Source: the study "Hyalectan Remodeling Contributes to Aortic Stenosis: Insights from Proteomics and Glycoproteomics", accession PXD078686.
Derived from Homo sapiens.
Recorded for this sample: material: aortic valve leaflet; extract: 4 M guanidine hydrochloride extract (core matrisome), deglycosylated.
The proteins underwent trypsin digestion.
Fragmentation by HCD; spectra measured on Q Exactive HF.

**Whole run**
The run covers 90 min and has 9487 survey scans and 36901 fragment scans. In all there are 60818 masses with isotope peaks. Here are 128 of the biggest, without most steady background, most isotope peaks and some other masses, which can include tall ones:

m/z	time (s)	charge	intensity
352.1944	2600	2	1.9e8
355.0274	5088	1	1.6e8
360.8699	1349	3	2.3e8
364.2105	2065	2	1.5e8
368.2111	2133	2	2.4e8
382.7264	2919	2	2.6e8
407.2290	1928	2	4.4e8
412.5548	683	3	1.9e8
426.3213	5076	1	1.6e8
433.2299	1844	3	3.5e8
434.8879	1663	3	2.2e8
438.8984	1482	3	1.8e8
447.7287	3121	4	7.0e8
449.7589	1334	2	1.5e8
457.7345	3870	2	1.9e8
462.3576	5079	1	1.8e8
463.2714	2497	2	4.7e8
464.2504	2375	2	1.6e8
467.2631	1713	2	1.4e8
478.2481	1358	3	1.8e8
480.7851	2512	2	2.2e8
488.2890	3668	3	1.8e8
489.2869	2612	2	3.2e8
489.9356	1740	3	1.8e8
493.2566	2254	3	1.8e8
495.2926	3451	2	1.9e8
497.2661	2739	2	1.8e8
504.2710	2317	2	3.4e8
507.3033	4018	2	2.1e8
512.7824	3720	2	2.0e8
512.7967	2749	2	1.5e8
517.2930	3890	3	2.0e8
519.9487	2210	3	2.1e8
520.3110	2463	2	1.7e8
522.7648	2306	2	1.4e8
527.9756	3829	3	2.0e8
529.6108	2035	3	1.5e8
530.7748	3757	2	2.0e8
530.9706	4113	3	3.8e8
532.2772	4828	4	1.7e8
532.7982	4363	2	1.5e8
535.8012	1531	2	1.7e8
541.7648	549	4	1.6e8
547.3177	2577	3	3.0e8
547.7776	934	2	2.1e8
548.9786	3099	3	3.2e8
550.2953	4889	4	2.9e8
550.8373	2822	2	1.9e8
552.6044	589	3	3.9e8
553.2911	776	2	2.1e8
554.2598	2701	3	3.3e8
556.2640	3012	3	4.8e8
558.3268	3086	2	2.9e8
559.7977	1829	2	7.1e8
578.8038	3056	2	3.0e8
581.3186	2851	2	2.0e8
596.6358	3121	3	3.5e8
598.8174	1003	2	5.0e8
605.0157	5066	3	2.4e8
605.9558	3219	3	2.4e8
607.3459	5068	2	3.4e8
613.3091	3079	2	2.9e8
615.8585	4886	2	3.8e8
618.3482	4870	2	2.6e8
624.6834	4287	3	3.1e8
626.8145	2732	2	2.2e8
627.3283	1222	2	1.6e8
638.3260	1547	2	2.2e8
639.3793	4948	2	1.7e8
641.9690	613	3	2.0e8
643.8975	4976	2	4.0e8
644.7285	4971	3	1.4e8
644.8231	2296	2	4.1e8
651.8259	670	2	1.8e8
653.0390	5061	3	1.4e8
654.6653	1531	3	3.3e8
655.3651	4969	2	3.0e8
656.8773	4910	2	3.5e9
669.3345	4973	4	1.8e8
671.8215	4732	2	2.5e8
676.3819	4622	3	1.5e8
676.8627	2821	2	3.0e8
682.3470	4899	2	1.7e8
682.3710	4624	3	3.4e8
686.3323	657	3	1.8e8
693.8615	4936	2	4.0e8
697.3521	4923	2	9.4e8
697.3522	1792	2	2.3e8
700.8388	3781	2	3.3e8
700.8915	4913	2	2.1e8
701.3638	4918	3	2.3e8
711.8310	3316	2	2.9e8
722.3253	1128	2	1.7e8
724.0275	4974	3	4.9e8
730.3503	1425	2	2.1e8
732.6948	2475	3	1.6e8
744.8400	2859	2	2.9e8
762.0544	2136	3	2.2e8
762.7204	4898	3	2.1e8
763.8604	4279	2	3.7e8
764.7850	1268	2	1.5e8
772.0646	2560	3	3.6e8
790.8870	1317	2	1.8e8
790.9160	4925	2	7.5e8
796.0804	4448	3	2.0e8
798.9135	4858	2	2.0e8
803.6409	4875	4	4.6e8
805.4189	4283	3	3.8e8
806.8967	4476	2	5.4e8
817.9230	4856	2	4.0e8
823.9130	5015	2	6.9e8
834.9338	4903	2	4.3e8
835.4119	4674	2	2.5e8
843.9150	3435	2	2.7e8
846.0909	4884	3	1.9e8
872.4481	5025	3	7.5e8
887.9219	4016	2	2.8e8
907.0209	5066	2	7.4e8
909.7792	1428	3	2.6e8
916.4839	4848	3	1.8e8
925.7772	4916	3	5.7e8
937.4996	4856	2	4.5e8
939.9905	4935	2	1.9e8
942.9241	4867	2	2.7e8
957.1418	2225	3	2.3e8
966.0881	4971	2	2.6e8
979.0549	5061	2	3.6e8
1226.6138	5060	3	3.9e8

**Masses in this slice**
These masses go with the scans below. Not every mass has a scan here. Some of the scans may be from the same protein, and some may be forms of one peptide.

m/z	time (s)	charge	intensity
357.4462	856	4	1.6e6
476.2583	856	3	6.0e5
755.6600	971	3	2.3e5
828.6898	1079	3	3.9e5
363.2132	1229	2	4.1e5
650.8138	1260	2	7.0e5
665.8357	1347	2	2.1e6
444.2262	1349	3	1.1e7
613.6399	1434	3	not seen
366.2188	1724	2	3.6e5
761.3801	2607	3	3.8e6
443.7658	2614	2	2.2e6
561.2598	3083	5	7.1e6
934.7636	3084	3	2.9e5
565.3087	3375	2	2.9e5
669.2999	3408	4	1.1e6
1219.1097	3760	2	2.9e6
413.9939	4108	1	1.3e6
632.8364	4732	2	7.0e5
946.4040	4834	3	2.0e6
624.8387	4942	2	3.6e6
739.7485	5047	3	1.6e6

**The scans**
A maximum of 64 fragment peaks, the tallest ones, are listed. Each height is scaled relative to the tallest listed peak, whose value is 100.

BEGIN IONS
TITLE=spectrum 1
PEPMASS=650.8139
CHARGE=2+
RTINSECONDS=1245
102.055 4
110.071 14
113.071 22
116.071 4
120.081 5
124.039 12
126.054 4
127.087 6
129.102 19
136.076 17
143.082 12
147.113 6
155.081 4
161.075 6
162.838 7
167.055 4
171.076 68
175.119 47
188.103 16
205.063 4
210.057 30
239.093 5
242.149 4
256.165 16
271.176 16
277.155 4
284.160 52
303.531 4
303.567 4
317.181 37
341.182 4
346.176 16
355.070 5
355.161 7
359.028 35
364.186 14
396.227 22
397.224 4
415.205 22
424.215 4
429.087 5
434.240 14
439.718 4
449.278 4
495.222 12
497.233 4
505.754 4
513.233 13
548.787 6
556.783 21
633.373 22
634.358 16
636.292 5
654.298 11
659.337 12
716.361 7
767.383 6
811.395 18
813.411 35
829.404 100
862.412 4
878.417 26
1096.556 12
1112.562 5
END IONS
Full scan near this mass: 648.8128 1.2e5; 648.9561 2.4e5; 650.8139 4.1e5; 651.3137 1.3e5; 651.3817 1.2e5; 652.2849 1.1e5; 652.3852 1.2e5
Peaks accounted for: 147.113 is y1 | 317.181 is y3 | 659.337 is y7 | 716.361 is y8 | 829.404 is y9 | 415.205 is y9++ | 1112.562 is y12 | 556.783 is y12++ | 129.102 is y1-H2O | 811.395 is y9-H2O | 161.075 is a2 | 284.160 is int P(+15.99)GL | 341.182 is int GLP(+15.99)G | 355.161 is int P(+15.99)GP(+15.99)A | 513.233 is int P(+15.99)GP(+15.99)AGT
Best hit: GMP(+15.99)GLP(+15.99)GP(+15.99)AGTP(+15.99)GK
Assignment confidence: very low, 35%
Lower-ranked matches: anything else - moderate, 65%
Protein: Collagen alpha-2(V) chain (COL5A2, P05997), if the peptide is right

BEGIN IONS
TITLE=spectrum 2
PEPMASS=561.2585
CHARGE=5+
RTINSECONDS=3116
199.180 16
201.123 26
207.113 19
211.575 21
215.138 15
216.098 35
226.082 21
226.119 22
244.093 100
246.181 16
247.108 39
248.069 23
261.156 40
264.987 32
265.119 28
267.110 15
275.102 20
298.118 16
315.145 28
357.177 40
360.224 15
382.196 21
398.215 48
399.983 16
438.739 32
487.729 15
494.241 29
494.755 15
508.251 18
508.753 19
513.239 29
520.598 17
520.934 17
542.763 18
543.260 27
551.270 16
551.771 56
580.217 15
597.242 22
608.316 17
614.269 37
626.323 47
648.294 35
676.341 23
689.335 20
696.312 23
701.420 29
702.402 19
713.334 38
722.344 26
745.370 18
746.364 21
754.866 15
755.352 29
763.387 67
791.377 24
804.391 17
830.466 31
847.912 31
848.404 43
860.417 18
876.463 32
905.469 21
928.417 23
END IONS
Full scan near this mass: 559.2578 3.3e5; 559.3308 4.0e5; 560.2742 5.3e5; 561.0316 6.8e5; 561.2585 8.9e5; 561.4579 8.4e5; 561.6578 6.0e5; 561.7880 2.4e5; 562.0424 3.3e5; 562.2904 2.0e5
Peaks accounted for: 676.341 is y5 | 226.119 is y5+++ | 689.335 is y11++ | 754.866 is y12++ | 804.391 is y13++ | 847.912 is y14++ | 315.145 is b2 | 614.269 is b5 | 713.334 is b6 | 860.417 is b7 | 298.118 is b2-NH3 | 597.242 is b5-NH3 | 696.312 is b6-NH3
Best hit: WQQGNVFSC(+57.02)SVMHEALHNHYTQK selected as M+1
Assignment confidence: high, 90%
Lower-ranked matches: none close
Protein: Immunoglobulin gamma-1 heavy chain (P0DOX5) (or a close relative)

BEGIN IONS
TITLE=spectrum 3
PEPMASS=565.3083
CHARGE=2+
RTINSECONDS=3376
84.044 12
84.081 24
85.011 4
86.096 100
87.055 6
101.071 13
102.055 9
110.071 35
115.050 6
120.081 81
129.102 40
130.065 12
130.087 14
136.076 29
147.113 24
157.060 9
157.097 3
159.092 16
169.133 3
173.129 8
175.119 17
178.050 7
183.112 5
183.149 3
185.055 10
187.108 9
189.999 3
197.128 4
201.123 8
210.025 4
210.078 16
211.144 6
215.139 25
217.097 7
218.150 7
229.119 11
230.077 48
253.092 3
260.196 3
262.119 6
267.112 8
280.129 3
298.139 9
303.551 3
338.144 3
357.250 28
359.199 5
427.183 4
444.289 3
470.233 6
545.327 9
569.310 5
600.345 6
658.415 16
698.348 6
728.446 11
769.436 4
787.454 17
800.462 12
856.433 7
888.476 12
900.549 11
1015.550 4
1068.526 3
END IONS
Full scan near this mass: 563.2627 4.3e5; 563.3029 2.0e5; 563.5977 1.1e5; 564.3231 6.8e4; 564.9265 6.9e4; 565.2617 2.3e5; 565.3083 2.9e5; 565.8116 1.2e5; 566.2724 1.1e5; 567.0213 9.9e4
Peaks accounted for: 147.113 is y1 | 260.196 is y2 | 357.250 is y3 | 545.327 is y5 | 658.415 is y6 | 787.454 is y7 | 900.549 is y8 | 1015.550 is y9 | 230.077 is b2 | 129.102 is y1-H2O | 130.087 is y1-NH3 | 769.436 is y7-H2O | 87.055 is a1 | 84.044 is immonium E-H2O | 84.081 is immonium K-NH3 | 86.096 is immonium L/I | 102.055 is immonium E
Best hit: NN(+0.98)LELSTPLK
Assignment confidence: high, 90%
Lower-ranked matches: N(+0.98)NLELSTPLK - very low, 5%
Protein: Vitamin K-dependent protein S (PROS1, P07225)

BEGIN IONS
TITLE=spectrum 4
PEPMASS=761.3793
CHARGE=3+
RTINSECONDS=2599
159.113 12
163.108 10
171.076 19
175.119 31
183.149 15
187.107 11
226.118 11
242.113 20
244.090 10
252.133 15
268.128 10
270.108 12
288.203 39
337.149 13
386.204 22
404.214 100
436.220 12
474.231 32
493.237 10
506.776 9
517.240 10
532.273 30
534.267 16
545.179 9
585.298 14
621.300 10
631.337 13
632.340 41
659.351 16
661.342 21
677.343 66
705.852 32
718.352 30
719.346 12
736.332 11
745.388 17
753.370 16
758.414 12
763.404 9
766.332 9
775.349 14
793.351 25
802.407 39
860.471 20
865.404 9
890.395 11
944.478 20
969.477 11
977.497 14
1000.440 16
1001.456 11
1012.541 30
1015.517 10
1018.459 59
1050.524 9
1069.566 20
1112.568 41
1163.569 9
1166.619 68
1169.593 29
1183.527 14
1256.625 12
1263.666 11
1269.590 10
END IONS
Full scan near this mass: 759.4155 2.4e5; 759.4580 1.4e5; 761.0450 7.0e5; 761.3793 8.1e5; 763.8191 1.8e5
Peaks accounted for: 175.119 is y1 | 745.388 is y7 | 1166.619 is y12 | 226.118 is b3 | 719.346 is b16++ | 1263.666 is y13-H2O | 753.370 is y16-NH3++
Best hit: GAPGNRGFPGSDGLPGPKGAQGER selected as M+3
Assignment confidence: very low, 15%
Lower-ranked matches: GAPGN(+0.98)RGFPGSDGLPGPKGAQGER selected as M+2 - very low, 15%; anything else - moderate, 70%
Protein: Collagen alpha-2(V) chain (COL5A2, P05997), if the peptide is right

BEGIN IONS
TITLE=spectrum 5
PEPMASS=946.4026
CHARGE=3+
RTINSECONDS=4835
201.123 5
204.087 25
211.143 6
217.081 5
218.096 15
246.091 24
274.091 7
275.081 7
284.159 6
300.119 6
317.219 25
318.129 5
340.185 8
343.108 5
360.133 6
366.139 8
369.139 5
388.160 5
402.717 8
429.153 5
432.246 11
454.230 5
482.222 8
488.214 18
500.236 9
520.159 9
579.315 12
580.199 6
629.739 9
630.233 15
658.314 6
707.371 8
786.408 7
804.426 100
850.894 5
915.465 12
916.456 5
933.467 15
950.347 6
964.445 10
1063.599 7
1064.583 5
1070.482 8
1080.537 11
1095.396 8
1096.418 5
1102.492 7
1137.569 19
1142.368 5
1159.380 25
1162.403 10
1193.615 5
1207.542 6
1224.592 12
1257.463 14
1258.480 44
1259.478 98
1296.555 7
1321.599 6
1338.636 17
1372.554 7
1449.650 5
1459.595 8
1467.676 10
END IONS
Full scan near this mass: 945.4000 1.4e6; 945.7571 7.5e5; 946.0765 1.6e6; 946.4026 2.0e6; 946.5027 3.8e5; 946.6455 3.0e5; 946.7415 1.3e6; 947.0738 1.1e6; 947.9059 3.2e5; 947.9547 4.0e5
Peaks accounted for: nothing assigned
Best hit: unknown

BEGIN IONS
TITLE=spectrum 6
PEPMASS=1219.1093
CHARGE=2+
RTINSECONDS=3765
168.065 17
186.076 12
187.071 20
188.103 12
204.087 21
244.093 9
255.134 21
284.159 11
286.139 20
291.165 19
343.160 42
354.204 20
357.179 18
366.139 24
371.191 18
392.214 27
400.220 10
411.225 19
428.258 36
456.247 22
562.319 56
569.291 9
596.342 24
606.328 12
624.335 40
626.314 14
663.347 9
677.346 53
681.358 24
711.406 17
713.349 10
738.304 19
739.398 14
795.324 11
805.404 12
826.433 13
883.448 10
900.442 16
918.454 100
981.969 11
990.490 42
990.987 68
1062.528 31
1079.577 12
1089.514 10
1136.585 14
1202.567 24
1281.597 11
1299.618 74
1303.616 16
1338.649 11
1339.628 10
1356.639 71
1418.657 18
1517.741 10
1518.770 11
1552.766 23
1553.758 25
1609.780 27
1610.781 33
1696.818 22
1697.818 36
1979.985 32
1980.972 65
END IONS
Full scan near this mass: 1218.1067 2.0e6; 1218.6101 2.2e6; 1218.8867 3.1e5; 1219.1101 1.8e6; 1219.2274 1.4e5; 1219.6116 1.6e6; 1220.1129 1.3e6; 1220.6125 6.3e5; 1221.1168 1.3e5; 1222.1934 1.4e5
Peaks accounted for: 187.071 is b2 | 286.139 is b3 | 343.160 is b4
Best hit: GEVGAPGSKGEAGPTGPMGAMGPLGPR selected as M+2
Assignment confidence: low, 55%
Lower-ranked matches: anything else - low, 45%
Protein: Collagen alpha-2(V) chain (COL5A2, P05997), if the peptide is right

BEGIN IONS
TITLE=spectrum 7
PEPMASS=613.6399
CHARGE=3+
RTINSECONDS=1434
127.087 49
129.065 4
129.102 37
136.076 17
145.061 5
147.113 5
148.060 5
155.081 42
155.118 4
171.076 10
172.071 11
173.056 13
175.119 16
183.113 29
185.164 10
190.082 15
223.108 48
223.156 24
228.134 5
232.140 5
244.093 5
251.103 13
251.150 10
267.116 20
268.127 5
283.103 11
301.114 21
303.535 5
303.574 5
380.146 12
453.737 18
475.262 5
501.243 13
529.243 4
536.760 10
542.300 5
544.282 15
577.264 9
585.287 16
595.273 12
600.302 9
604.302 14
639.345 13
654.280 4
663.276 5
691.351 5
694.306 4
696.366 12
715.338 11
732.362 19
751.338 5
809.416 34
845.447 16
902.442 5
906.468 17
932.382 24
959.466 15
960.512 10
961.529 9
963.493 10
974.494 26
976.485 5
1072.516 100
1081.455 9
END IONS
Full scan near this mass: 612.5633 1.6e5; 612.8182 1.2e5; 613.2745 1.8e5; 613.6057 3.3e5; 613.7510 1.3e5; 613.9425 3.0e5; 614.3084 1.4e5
Peaks accounted for: nothing assigned
Best hit: no confident match

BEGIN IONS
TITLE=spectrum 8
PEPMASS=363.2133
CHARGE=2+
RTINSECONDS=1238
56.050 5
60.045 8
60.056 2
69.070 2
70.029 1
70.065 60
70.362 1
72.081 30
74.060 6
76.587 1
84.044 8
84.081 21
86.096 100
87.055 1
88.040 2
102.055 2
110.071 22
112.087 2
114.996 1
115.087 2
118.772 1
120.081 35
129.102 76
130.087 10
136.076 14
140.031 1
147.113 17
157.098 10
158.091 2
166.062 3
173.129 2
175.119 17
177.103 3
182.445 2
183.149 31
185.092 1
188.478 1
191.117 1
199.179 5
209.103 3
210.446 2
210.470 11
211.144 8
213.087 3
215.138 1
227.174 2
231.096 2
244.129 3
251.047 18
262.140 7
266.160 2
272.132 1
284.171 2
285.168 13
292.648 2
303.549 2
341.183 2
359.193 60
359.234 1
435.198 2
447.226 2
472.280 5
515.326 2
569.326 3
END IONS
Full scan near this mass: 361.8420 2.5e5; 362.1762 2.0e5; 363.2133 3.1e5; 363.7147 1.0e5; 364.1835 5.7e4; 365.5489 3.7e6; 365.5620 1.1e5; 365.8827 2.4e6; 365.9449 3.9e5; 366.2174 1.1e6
Peaks accounted for: 147.113 is y1 | 262.140 is y2 | 359.193 is y3 | 472.280 is y4 | 569.326 is y5 | 285.168 is y5++ | 157.098 is b2 | 130.087 is y1-NH3 | 244.129 is y2-H2O | 341.183 is y3-H2O | 129.102 is a2 | 183.149 is int PI-CO | 185.092 is int PN(+0.98)-CO | 211.144 is int PI | 213.087 is int PN(+0.98) | 70.065 is immonium P | 72.081 is immonium V | 84.081 is immonium K-NH3 | 86.096 is immonium L/I
Best hit: GVPIPN(+0.98)K
Assignment confidence: very high, 99%
Lower-ranked matches: none close
Protein: Alpha-2-macroglobulin (A2M, P01023) (or a close relative)

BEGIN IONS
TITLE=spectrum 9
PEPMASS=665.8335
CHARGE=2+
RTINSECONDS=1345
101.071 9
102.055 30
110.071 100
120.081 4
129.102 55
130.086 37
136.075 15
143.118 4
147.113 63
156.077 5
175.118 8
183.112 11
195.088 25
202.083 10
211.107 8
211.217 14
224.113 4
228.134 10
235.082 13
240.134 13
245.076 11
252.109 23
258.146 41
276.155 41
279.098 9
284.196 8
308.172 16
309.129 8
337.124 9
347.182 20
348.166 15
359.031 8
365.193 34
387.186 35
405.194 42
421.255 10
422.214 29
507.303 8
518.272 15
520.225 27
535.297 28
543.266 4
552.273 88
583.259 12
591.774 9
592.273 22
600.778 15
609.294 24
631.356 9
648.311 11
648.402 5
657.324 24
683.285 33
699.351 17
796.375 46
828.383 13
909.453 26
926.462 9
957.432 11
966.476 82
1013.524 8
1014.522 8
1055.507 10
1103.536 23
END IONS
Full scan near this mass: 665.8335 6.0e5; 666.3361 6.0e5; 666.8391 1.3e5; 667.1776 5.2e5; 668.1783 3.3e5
Peaks accounted for: 147.113 is y1 | 276.155 is y2 | 405.194 is y3 | 520.225 is y4 | 683.285 is y5 | 796.375 is y6 | 909.453 is y7 | 966.476 is y8 | 1103.536 is y9 | 552.273 is y9++ | 609.294 is y10++ | 228.134 is b2 | 365.193 is b3 | 422.214 is b4 | 535.297 is b5 | 926.462 is b8 | 1055.507 is b9 | 129.102 is y1-H2O | 130.086 is y1-NH3 | 258.146 is y2-H2O | 387.186 is y3-H2O | 543.266 is y9-H2O++ | 600.778 is y10-NH3++ | 211.107 is b2-NH3 | 347.182 is b3-H2O | 348.166 is b3-NH3 | 518.272 is b5-NH3 | 631.356 is b6-NH3 | 507.303 is a5 | 657.324 is p-NH3++ | 195.088 is int HG | 224.113 is int NH-CO | 245.076 is int DE | 252.109 is int NH | 279.098 is int YD | 284.196 is int GIL | 308.172 is int HGI | 309.129 is int NHG | 421.255 is int HGIL | 102.055 is immonium E | 110.071 is immonium H | 136.075 is immonium Y
Best hit: INHGILYDEEK
Assignment confidence: very high, 99%
Lower-ranked matches: none close
Protein: Complement factor H-related protein 1 (CFHR1, Q03591) (or a close relative)

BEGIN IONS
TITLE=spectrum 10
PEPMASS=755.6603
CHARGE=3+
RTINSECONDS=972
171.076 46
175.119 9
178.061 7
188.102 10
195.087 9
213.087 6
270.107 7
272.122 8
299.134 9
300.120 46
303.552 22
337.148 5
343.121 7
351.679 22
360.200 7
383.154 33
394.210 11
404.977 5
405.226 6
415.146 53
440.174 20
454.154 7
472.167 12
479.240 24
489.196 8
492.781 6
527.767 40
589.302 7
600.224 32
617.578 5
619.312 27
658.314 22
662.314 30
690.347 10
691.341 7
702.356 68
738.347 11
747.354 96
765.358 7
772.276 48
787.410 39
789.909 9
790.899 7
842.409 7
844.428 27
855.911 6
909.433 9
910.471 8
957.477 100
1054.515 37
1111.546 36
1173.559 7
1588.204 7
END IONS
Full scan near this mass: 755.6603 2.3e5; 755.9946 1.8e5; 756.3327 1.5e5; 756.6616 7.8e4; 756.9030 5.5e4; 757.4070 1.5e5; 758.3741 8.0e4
Peaks accounted for: 175.119 is y1 | 360.200 is y3 | 619.312 is y6 | 690.347 is y7 | 787.410 is y8 | 394.210 is y8++ | 844.428 is y9 | 957.477 is y10 | 479.240 is y10++ | 1054.515 is y11 | 527.767 is y11++ | 1111.546 is y12 | 662.314 is y14++ | 747.354 is y16++ | 343.121 is b4 | 472.167 is b5 | 772.276 is b8 | 738.347 is y16-H2O++ | 454.154 is b5-H2O | 171.076 is int P(+15.99)G | 213.087 is int PD | 270.107 is int GPD | 299.134 is int GQP(+15.99) | 300.120 is int P(+15.99)GE | 383.154 is int P(+15.99)GPD | 415.146 is int DP(+15.99)GE | 440.174 is int P(+15.99)GPDG | 600.224 is int P(+15.99)GEDGQ
Best hit: GDP(+15.99)GEDGQP(+15.99)GPDGPP(+15.99)GPAGTTGQR
Assignment confidence: moderate, 70%
Lower-ranked matches: anything else - very low, 30%
Protein: Collagen alpha-2(V) chain (COL5A2, P05997), if the peptide is right

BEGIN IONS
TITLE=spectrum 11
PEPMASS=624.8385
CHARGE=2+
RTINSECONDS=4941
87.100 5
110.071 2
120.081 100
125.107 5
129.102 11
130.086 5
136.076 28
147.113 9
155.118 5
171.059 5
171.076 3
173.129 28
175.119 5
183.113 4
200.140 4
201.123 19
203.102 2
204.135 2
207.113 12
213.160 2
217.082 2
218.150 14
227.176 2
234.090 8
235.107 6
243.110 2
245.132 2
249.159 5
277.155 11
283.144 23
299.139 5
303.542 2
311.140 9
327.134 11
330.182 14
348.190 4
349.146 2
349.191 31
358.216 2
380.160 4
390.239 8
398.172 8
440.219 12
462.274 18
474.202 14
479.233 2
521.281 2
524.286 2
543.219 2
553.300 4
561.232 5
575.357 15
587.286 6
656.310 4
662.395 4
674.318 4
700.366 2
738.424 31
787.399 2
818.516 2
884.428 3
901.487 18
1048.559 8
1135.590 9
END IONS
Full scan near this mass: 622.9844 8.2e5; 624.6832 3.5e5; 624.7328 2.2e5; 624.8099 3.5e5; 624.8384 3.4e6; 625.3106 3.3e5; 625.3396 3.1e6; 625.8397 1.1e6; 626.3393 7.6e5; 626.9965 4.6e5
Peaks accounted for: 147.113 is y1 | 218.150 is y2 | 349.191 is y3 | 462.274 is y4 | 575.357 is y5 | 738.424 is y6 | 901.487 is y7 | 1048.559 is y8 | 1135.590 is y9 | 201.123 is b2 | 348.190 is b3 | 674.318 is b5 | 787.399 is b6 | 129.102 is y1-H2O | 130.086 is y1-NH3 | 200.140 is y2-H2O | 183.113 is b2-H2O | 330.182 is b3-H2O | 656.310 is b5-H2O | 173.129 is a2 | 207.113 is int SF-CO | 227.176 is int LI | 235.107 is int SF | 245.132 is int IM | 249.159 is int YL-CO | 277.155 is int YL | 283.144 is int FY-CO | 299.139 is int YY-CO | 311.140 is int FY | 327.134 is int YY | 358.216 is int LIM | 380.160 is int SFY-H2O | 390.239 is int YLI | 398.172 is int SFY | 440.219 is int YYL | 474.202 is int FYY | 521.281 is int YLIM | 553.300 is int YYLI | 561.232 is int SFYY | 587.286 is int FYYL | 120.081 is immonium F | 136.076 is immonium Y
Best hit: LSFYYLIMAK
Assignment confidence: very high, 99%
Lower-ranked matches: none close
Protein: Alpha-2-macroglobulin (A2M, P01023)

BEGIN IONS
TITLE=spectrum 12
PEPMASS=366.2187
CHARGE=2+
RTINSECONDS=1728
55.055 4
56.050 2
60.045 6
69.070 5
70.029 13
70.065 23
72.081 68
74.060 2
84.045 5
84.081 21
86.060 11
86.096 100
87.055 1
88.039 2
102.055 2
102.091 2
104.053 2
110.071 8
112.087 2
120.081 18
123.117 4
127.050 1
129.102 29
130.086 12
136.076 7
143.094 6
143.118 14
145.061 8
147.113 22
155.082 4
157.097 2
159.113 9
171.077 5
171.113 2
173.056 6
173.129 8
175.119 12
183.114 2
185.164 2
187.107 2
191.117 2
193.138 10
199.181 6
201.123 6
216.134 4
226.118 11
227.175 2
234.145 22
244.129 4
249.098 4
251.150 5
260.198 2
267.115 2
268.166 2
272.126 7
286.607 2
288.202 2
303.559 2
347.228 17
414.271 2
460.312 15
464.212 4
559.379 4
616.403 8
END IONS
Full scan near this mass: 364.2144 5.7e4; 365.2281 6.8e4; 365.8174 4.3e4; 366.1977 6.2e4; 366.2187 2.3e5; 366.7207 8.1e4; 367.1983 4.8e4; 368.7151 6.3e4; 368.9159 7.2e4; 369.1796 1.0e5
Peaks accounted for: 147.113 is y1 | 234.145 is y2 | 347.228 is y3 | 460.312 is y4 | 559.379 is y5 | 616.403 is y6 | 173.056 is b2 | 272.126 is b3 | 129.102 is y1-H2O | 130.086 is y1-NH3 | 216.134 is y2-H2O | 88.039 is a1 | 145.061 is a2 | 244.129 is a3 | 157.097 is int GV | 173.129 is int LS-CO | 183.114 is int LS-H2O | 199.181 is int IL-CO | 201.123 is int LS | 227.175 is int IL | 60.045 is immonium S | 72.081 is immonium V | 84.081 is immonium K-NH3 | 86.096 is immonium L/I
Best hit: N(+0.98)GVILSK
Assignment confidence: very high, 99%
Lower-ranked matches: none close
Protein: Transgelin (TAGLN, Q01995)

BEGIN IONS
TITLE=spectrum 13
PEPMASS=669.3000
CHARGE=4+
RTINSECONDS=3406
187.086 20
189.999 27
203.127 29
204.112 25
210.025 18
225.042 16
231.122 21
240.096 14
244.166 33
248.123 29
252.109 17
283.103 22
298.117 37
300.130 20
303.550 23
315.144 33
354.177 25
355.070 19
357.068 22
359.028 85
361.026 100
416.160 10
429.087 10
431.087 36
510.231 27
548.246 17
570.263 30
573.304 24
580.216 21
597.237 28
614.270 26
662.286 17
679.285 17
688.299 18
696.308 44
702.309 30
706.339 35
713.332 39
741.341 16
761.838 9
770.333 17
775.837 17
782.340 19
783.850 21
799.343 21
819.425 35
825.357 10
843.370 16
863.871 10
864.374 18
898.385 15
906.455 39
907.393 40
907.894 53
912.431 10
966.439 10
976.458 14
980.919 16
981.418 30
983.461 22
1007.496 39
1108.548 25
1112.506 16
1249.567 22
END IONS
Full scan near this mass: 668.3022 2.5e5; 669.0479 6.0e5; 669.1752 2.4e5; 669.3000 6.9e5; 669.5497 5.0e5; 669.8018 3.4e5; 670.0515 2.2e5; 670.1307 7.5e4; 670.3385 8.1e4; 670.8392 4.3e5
Peaks accounted for: 248.123 is y2 | 548.246 is y4 | 662.286 is y5 | 799.343 is y6 | 912.431 is y7 | 983.461 is y8 | 1112.506 is y9 | 1249.567 is y10 | 783.850 is y13++ | 863.871 is y14++ | 907.393 is y15++ | 980.919 is y16++ | 315.144 is b2 | 843.370 is b21+++ | 966.439 is y8-NH3 | 898.385 is y15-H2O++ | 298.117 is b2-NH3 | 597.237 is b5-H2O | 696.308 is b6-H2O | 864.374 is y14++ isotope | 907.894 is y15++ isotope | 981.418 is y16++ isotope
Best hit: WQEGNVFSC(+57.02)SVMHEALHNHYTQ
Assignment confidence: high, 90%
Lower-ranked matches: none close
Protein: Immunoglobulin heavy constant gamma 4 (IGHG4, P01861)

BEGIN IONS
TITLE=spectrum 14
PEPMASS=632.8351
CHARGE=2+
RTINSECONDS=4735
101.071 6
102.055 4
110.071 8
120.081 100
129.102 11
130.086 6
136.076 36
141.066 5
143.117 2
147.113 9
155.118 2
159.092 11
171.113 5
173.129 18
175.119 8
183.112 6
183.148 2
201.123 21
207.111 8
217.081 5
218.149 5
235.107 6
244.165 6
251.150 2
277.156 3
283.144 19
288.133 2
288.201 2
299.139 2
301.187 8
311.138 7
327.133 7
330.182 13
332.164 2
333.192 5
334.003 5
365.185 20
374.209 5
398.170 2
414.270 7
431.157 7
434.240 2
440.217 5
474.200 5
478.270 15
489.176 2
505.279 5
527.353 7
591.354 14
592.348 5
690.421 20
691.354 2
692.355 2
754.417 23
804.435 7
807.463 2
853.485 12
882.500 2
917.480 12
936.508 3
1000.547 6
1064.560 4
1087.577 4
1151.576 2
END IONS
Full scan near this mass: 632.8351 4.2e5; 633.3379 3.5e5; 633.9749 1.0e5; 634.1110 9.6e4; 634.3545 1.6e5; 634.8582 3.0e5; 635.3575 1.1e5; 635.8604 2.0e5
Compared with scan 11, this peptide measures about 15.99 Da heavier. Shared peaks include scan 11's b2, y1 and y2. Moved by the same mass: that scan's y3 to 365.185, y4 to 478.270, y5 to 591.354, y6 to 754.417, y7 to 917.480.
Peaks accounted for: 147.113 is y1 | 218.149 is y2 | 365.185 is y3 | 478.270 is y4 | 591.354 is y5 | 754.417 is y6 | 917.480 is y7 | 1151.576 is y9 | 201.123 is b2 | 129.102 is y1-H2O | 130.086 is y1-NH3 | 301.187 is y3-CH4SO | 414.270 is y4-CH4SO | 527.353 is y5-CH4SO | 690.421 is y6-CH4SO | 853.485 is y7-CH4SO | 1000.547 is y8-CH4SO | 1087.577 is y9-CH4SO | 183.112 is b2-H2O | 330.182 is b3-H2O | 173.129 is a2 | 207.111 is int SF-CO | 235.107 is int SF | 277.156 is int YL | 283.144 is int FY-CO | 299.139 is int YY-CO | 311.138 is int FY | 327.133 is int YY | 332.164 is int IM(+15.99)A | 374.209 is int LIM(+15.99) | 398.170 is int SFY | 440.217 is int YYL | 474.200 is int FYY | 120.081 is immonium F | 136.076 is immonium Y
Best hit: LSFYYLIM(+15.99)AK
Assignment confidence: very high, 99%
Lower-ranked matches: none close
Protein: Alpha-2-macroglobulin (A2M, P01023)

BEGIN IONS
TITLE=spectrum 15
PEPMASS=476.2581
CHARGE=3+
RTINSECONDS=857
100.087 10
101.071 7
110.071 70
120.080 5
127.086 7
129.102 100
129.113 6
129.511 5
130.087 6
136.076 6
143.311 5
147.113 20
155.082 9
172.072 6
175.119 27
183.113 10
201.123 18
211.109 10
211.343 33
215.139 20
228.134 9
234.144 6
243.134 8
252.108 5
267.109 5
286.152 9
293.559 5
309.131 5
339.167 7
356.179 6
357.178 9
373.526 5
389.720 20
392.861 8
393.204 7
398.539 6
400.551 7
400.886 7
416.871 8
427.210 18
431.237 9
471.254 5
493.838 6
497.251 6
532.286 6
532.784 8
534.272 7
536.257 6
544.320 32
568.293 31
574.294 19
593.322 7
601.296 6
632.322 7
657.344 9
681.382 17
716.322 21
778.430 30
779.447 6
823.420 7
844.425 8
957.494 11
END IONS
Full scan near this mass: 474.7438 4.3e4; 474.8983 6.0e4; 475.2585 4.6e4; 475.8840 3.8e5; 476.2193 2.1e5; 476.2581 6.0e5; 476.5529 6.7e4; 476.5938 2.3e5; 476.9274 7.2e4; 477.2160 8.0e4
Peaks accounted for: 147.113 is y1 | 234.144 is y2 | 601.296 is y5 | 716.322 is y6 | 844.425 is y7 | 957.494 is y8 | 657.344 is y11++ | 243.134 is b2 | 129.102 is y1-H2O | 130.087 is y1-NH3 | 534.272 is y9-H2O++ | 632.322 is b11-NH3++ | 215.139 is a2 | 339.167 is int EVQ-H2O | 357.178 is int EVQ | 101.071 is immonium Q | 110.071 is immonium H
Best hit: IEVQLKN(+0.98)EHTSK
Assignment confidence: very high, 99%
Lower-ranked matches: none close
Protein: Vitamin K-dependent protein S (PROS1, P07225)

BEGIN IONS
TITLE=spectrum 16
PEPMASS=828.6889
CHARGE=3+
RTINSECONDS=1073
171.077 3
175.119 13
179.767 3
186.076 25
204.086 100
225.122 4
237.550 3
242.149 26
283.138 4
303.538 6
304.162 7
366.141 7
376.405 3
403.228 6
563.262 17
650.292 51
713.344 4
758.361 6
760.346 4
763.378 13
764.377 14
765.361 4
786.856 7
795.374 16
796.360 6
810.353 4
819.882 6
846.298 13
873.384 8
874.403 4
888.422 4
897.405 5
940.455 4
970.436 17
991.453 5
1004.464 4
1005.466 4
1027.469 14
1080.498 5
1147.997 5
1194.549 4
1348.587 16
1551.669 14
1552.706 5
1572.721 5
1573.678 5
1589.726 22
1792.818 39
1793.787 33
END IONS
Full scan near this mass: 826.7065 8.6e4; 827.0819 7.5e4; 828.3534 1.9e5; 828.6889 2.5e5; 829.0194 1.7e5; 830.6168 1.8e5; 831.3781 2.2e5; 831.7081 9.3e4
Peaks accounted for: 175.119 is y1 | 304.162 is y2 | 403.228 is y3 | 563.262 is y4 | 650.292 is y5 | 763.378 is y6 | 991.453 is y8 | 1348.587 is y11 | 242.149 is b2 | 940.455 is b8 | 1027.469 is b9 | 225.122 is b2-NH3 | 186.076 is HexNAc-H2O | 204.086 is HexNAc | 366.141 is HexHexNAc | 795.374 is Y0++ | 1589.726 is Y0 | 1792.818 is Y1 | 764.377 is y6 isotope
Best hit: LQNNENN(+892.32)ISC(+57.02)VER selected as M+2
Assignment confidence: high, 90%
Lower-ranked matches: none close
Protein: Complement factor H-related protein 1 (CFHR1, Q03591) (or a close relative)

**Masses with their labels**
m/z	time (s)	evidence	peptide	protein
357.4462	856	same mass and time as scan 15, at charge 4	IEVQLKN(+0.98)EHTSK	PROS1
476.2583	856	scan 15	IEVQLKN(+0.98)EHTSK	PROS1
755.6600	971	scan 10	GDP(+15.99)GEDGQP(+15.99)GPDGPP(+15.99)GPAGTTGQR (uncertain)	COL5A2, if the peptide is right
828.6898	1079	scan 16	LQNNENN(+892.32)ISC(+57.02)VER selected as M+2	CFHR1 (or a close relative)
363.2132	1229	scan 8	GVPIPN(+0.98)K	A2M (or a close relative)
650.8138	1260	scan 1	GMP(+15.99)GLP(+15.99)GP(+15.99)AGTP(+15.99)GK (only a guess)	COL5A2, if the peptide is right
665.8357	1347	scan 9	INHGILYDEEK	CFHR1 (or a close relative)
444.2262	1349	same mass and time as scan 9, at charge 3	INHGILYDEEK	CFHR1 (or a close relative)
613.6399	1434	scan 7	not assigned	-
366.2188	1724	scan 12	N(+0.98)GVILSK	TAGLN
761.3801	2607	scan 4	GAPGNRGFPGSDGLPGPKGAQGER selected as M+3 (only a guess)	COL5A2, if the peptide is right
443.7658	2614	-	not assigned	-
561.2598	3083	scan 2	WQQGNVFSC(+57.02)SVMHEALHNHYTQK selected as M+1	Immunoglobulin gamma-1 heavy chain (P0DOX5) (or a close relative)
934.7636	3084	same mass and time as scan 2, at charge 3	WQQGNVFSC(+57.02)SVMHEALHNHYTQK selected as M+1	Immunoglobulin gamma-1 heavy chain (P0DOX5) (or a close relative)
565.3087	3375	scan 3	NN(+0.98)LELSTPLK (site uncertain)	PROS1
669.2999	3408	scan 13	WQEGNVFSC(+57.02)SVMHEALHNHYTQ	IGHG4
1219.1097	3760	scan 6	GEVGAPGSKGEAGPTGPMGAMGPLGPR selected as M+2 (uncertain)	COL5A2, if the peptide is right
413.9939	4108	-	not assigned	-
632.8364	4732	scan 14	LSFYYLIM(+15.99)AK	A2M
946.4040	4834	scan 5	not assigned	-
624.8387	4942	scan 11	LSFYYLIMAK	A2M
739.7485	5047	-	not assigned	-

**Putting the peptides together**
- Scans 3 and 15: 2 peptides of Vitamin K-dependent protein S (PROS1, P07225). These scans cover residues 359-370 and 582-591 of its 676 residues.
- Scans 8, 11 and 14: 2 peptides of Alpha-2-macroglobulin (A2M, P01023). These scans cover residues 376-382 and 493-502 of its 1474 residues. 1 of the peptides could also come from a close relative.
- Scans 9 and 16: 2 peptides of Complement factor H-related protein 1 (CFHR1, Q03591). These scans cover residues 28-38 and 120-132 of its 330 residues. Each could also come from a close relative.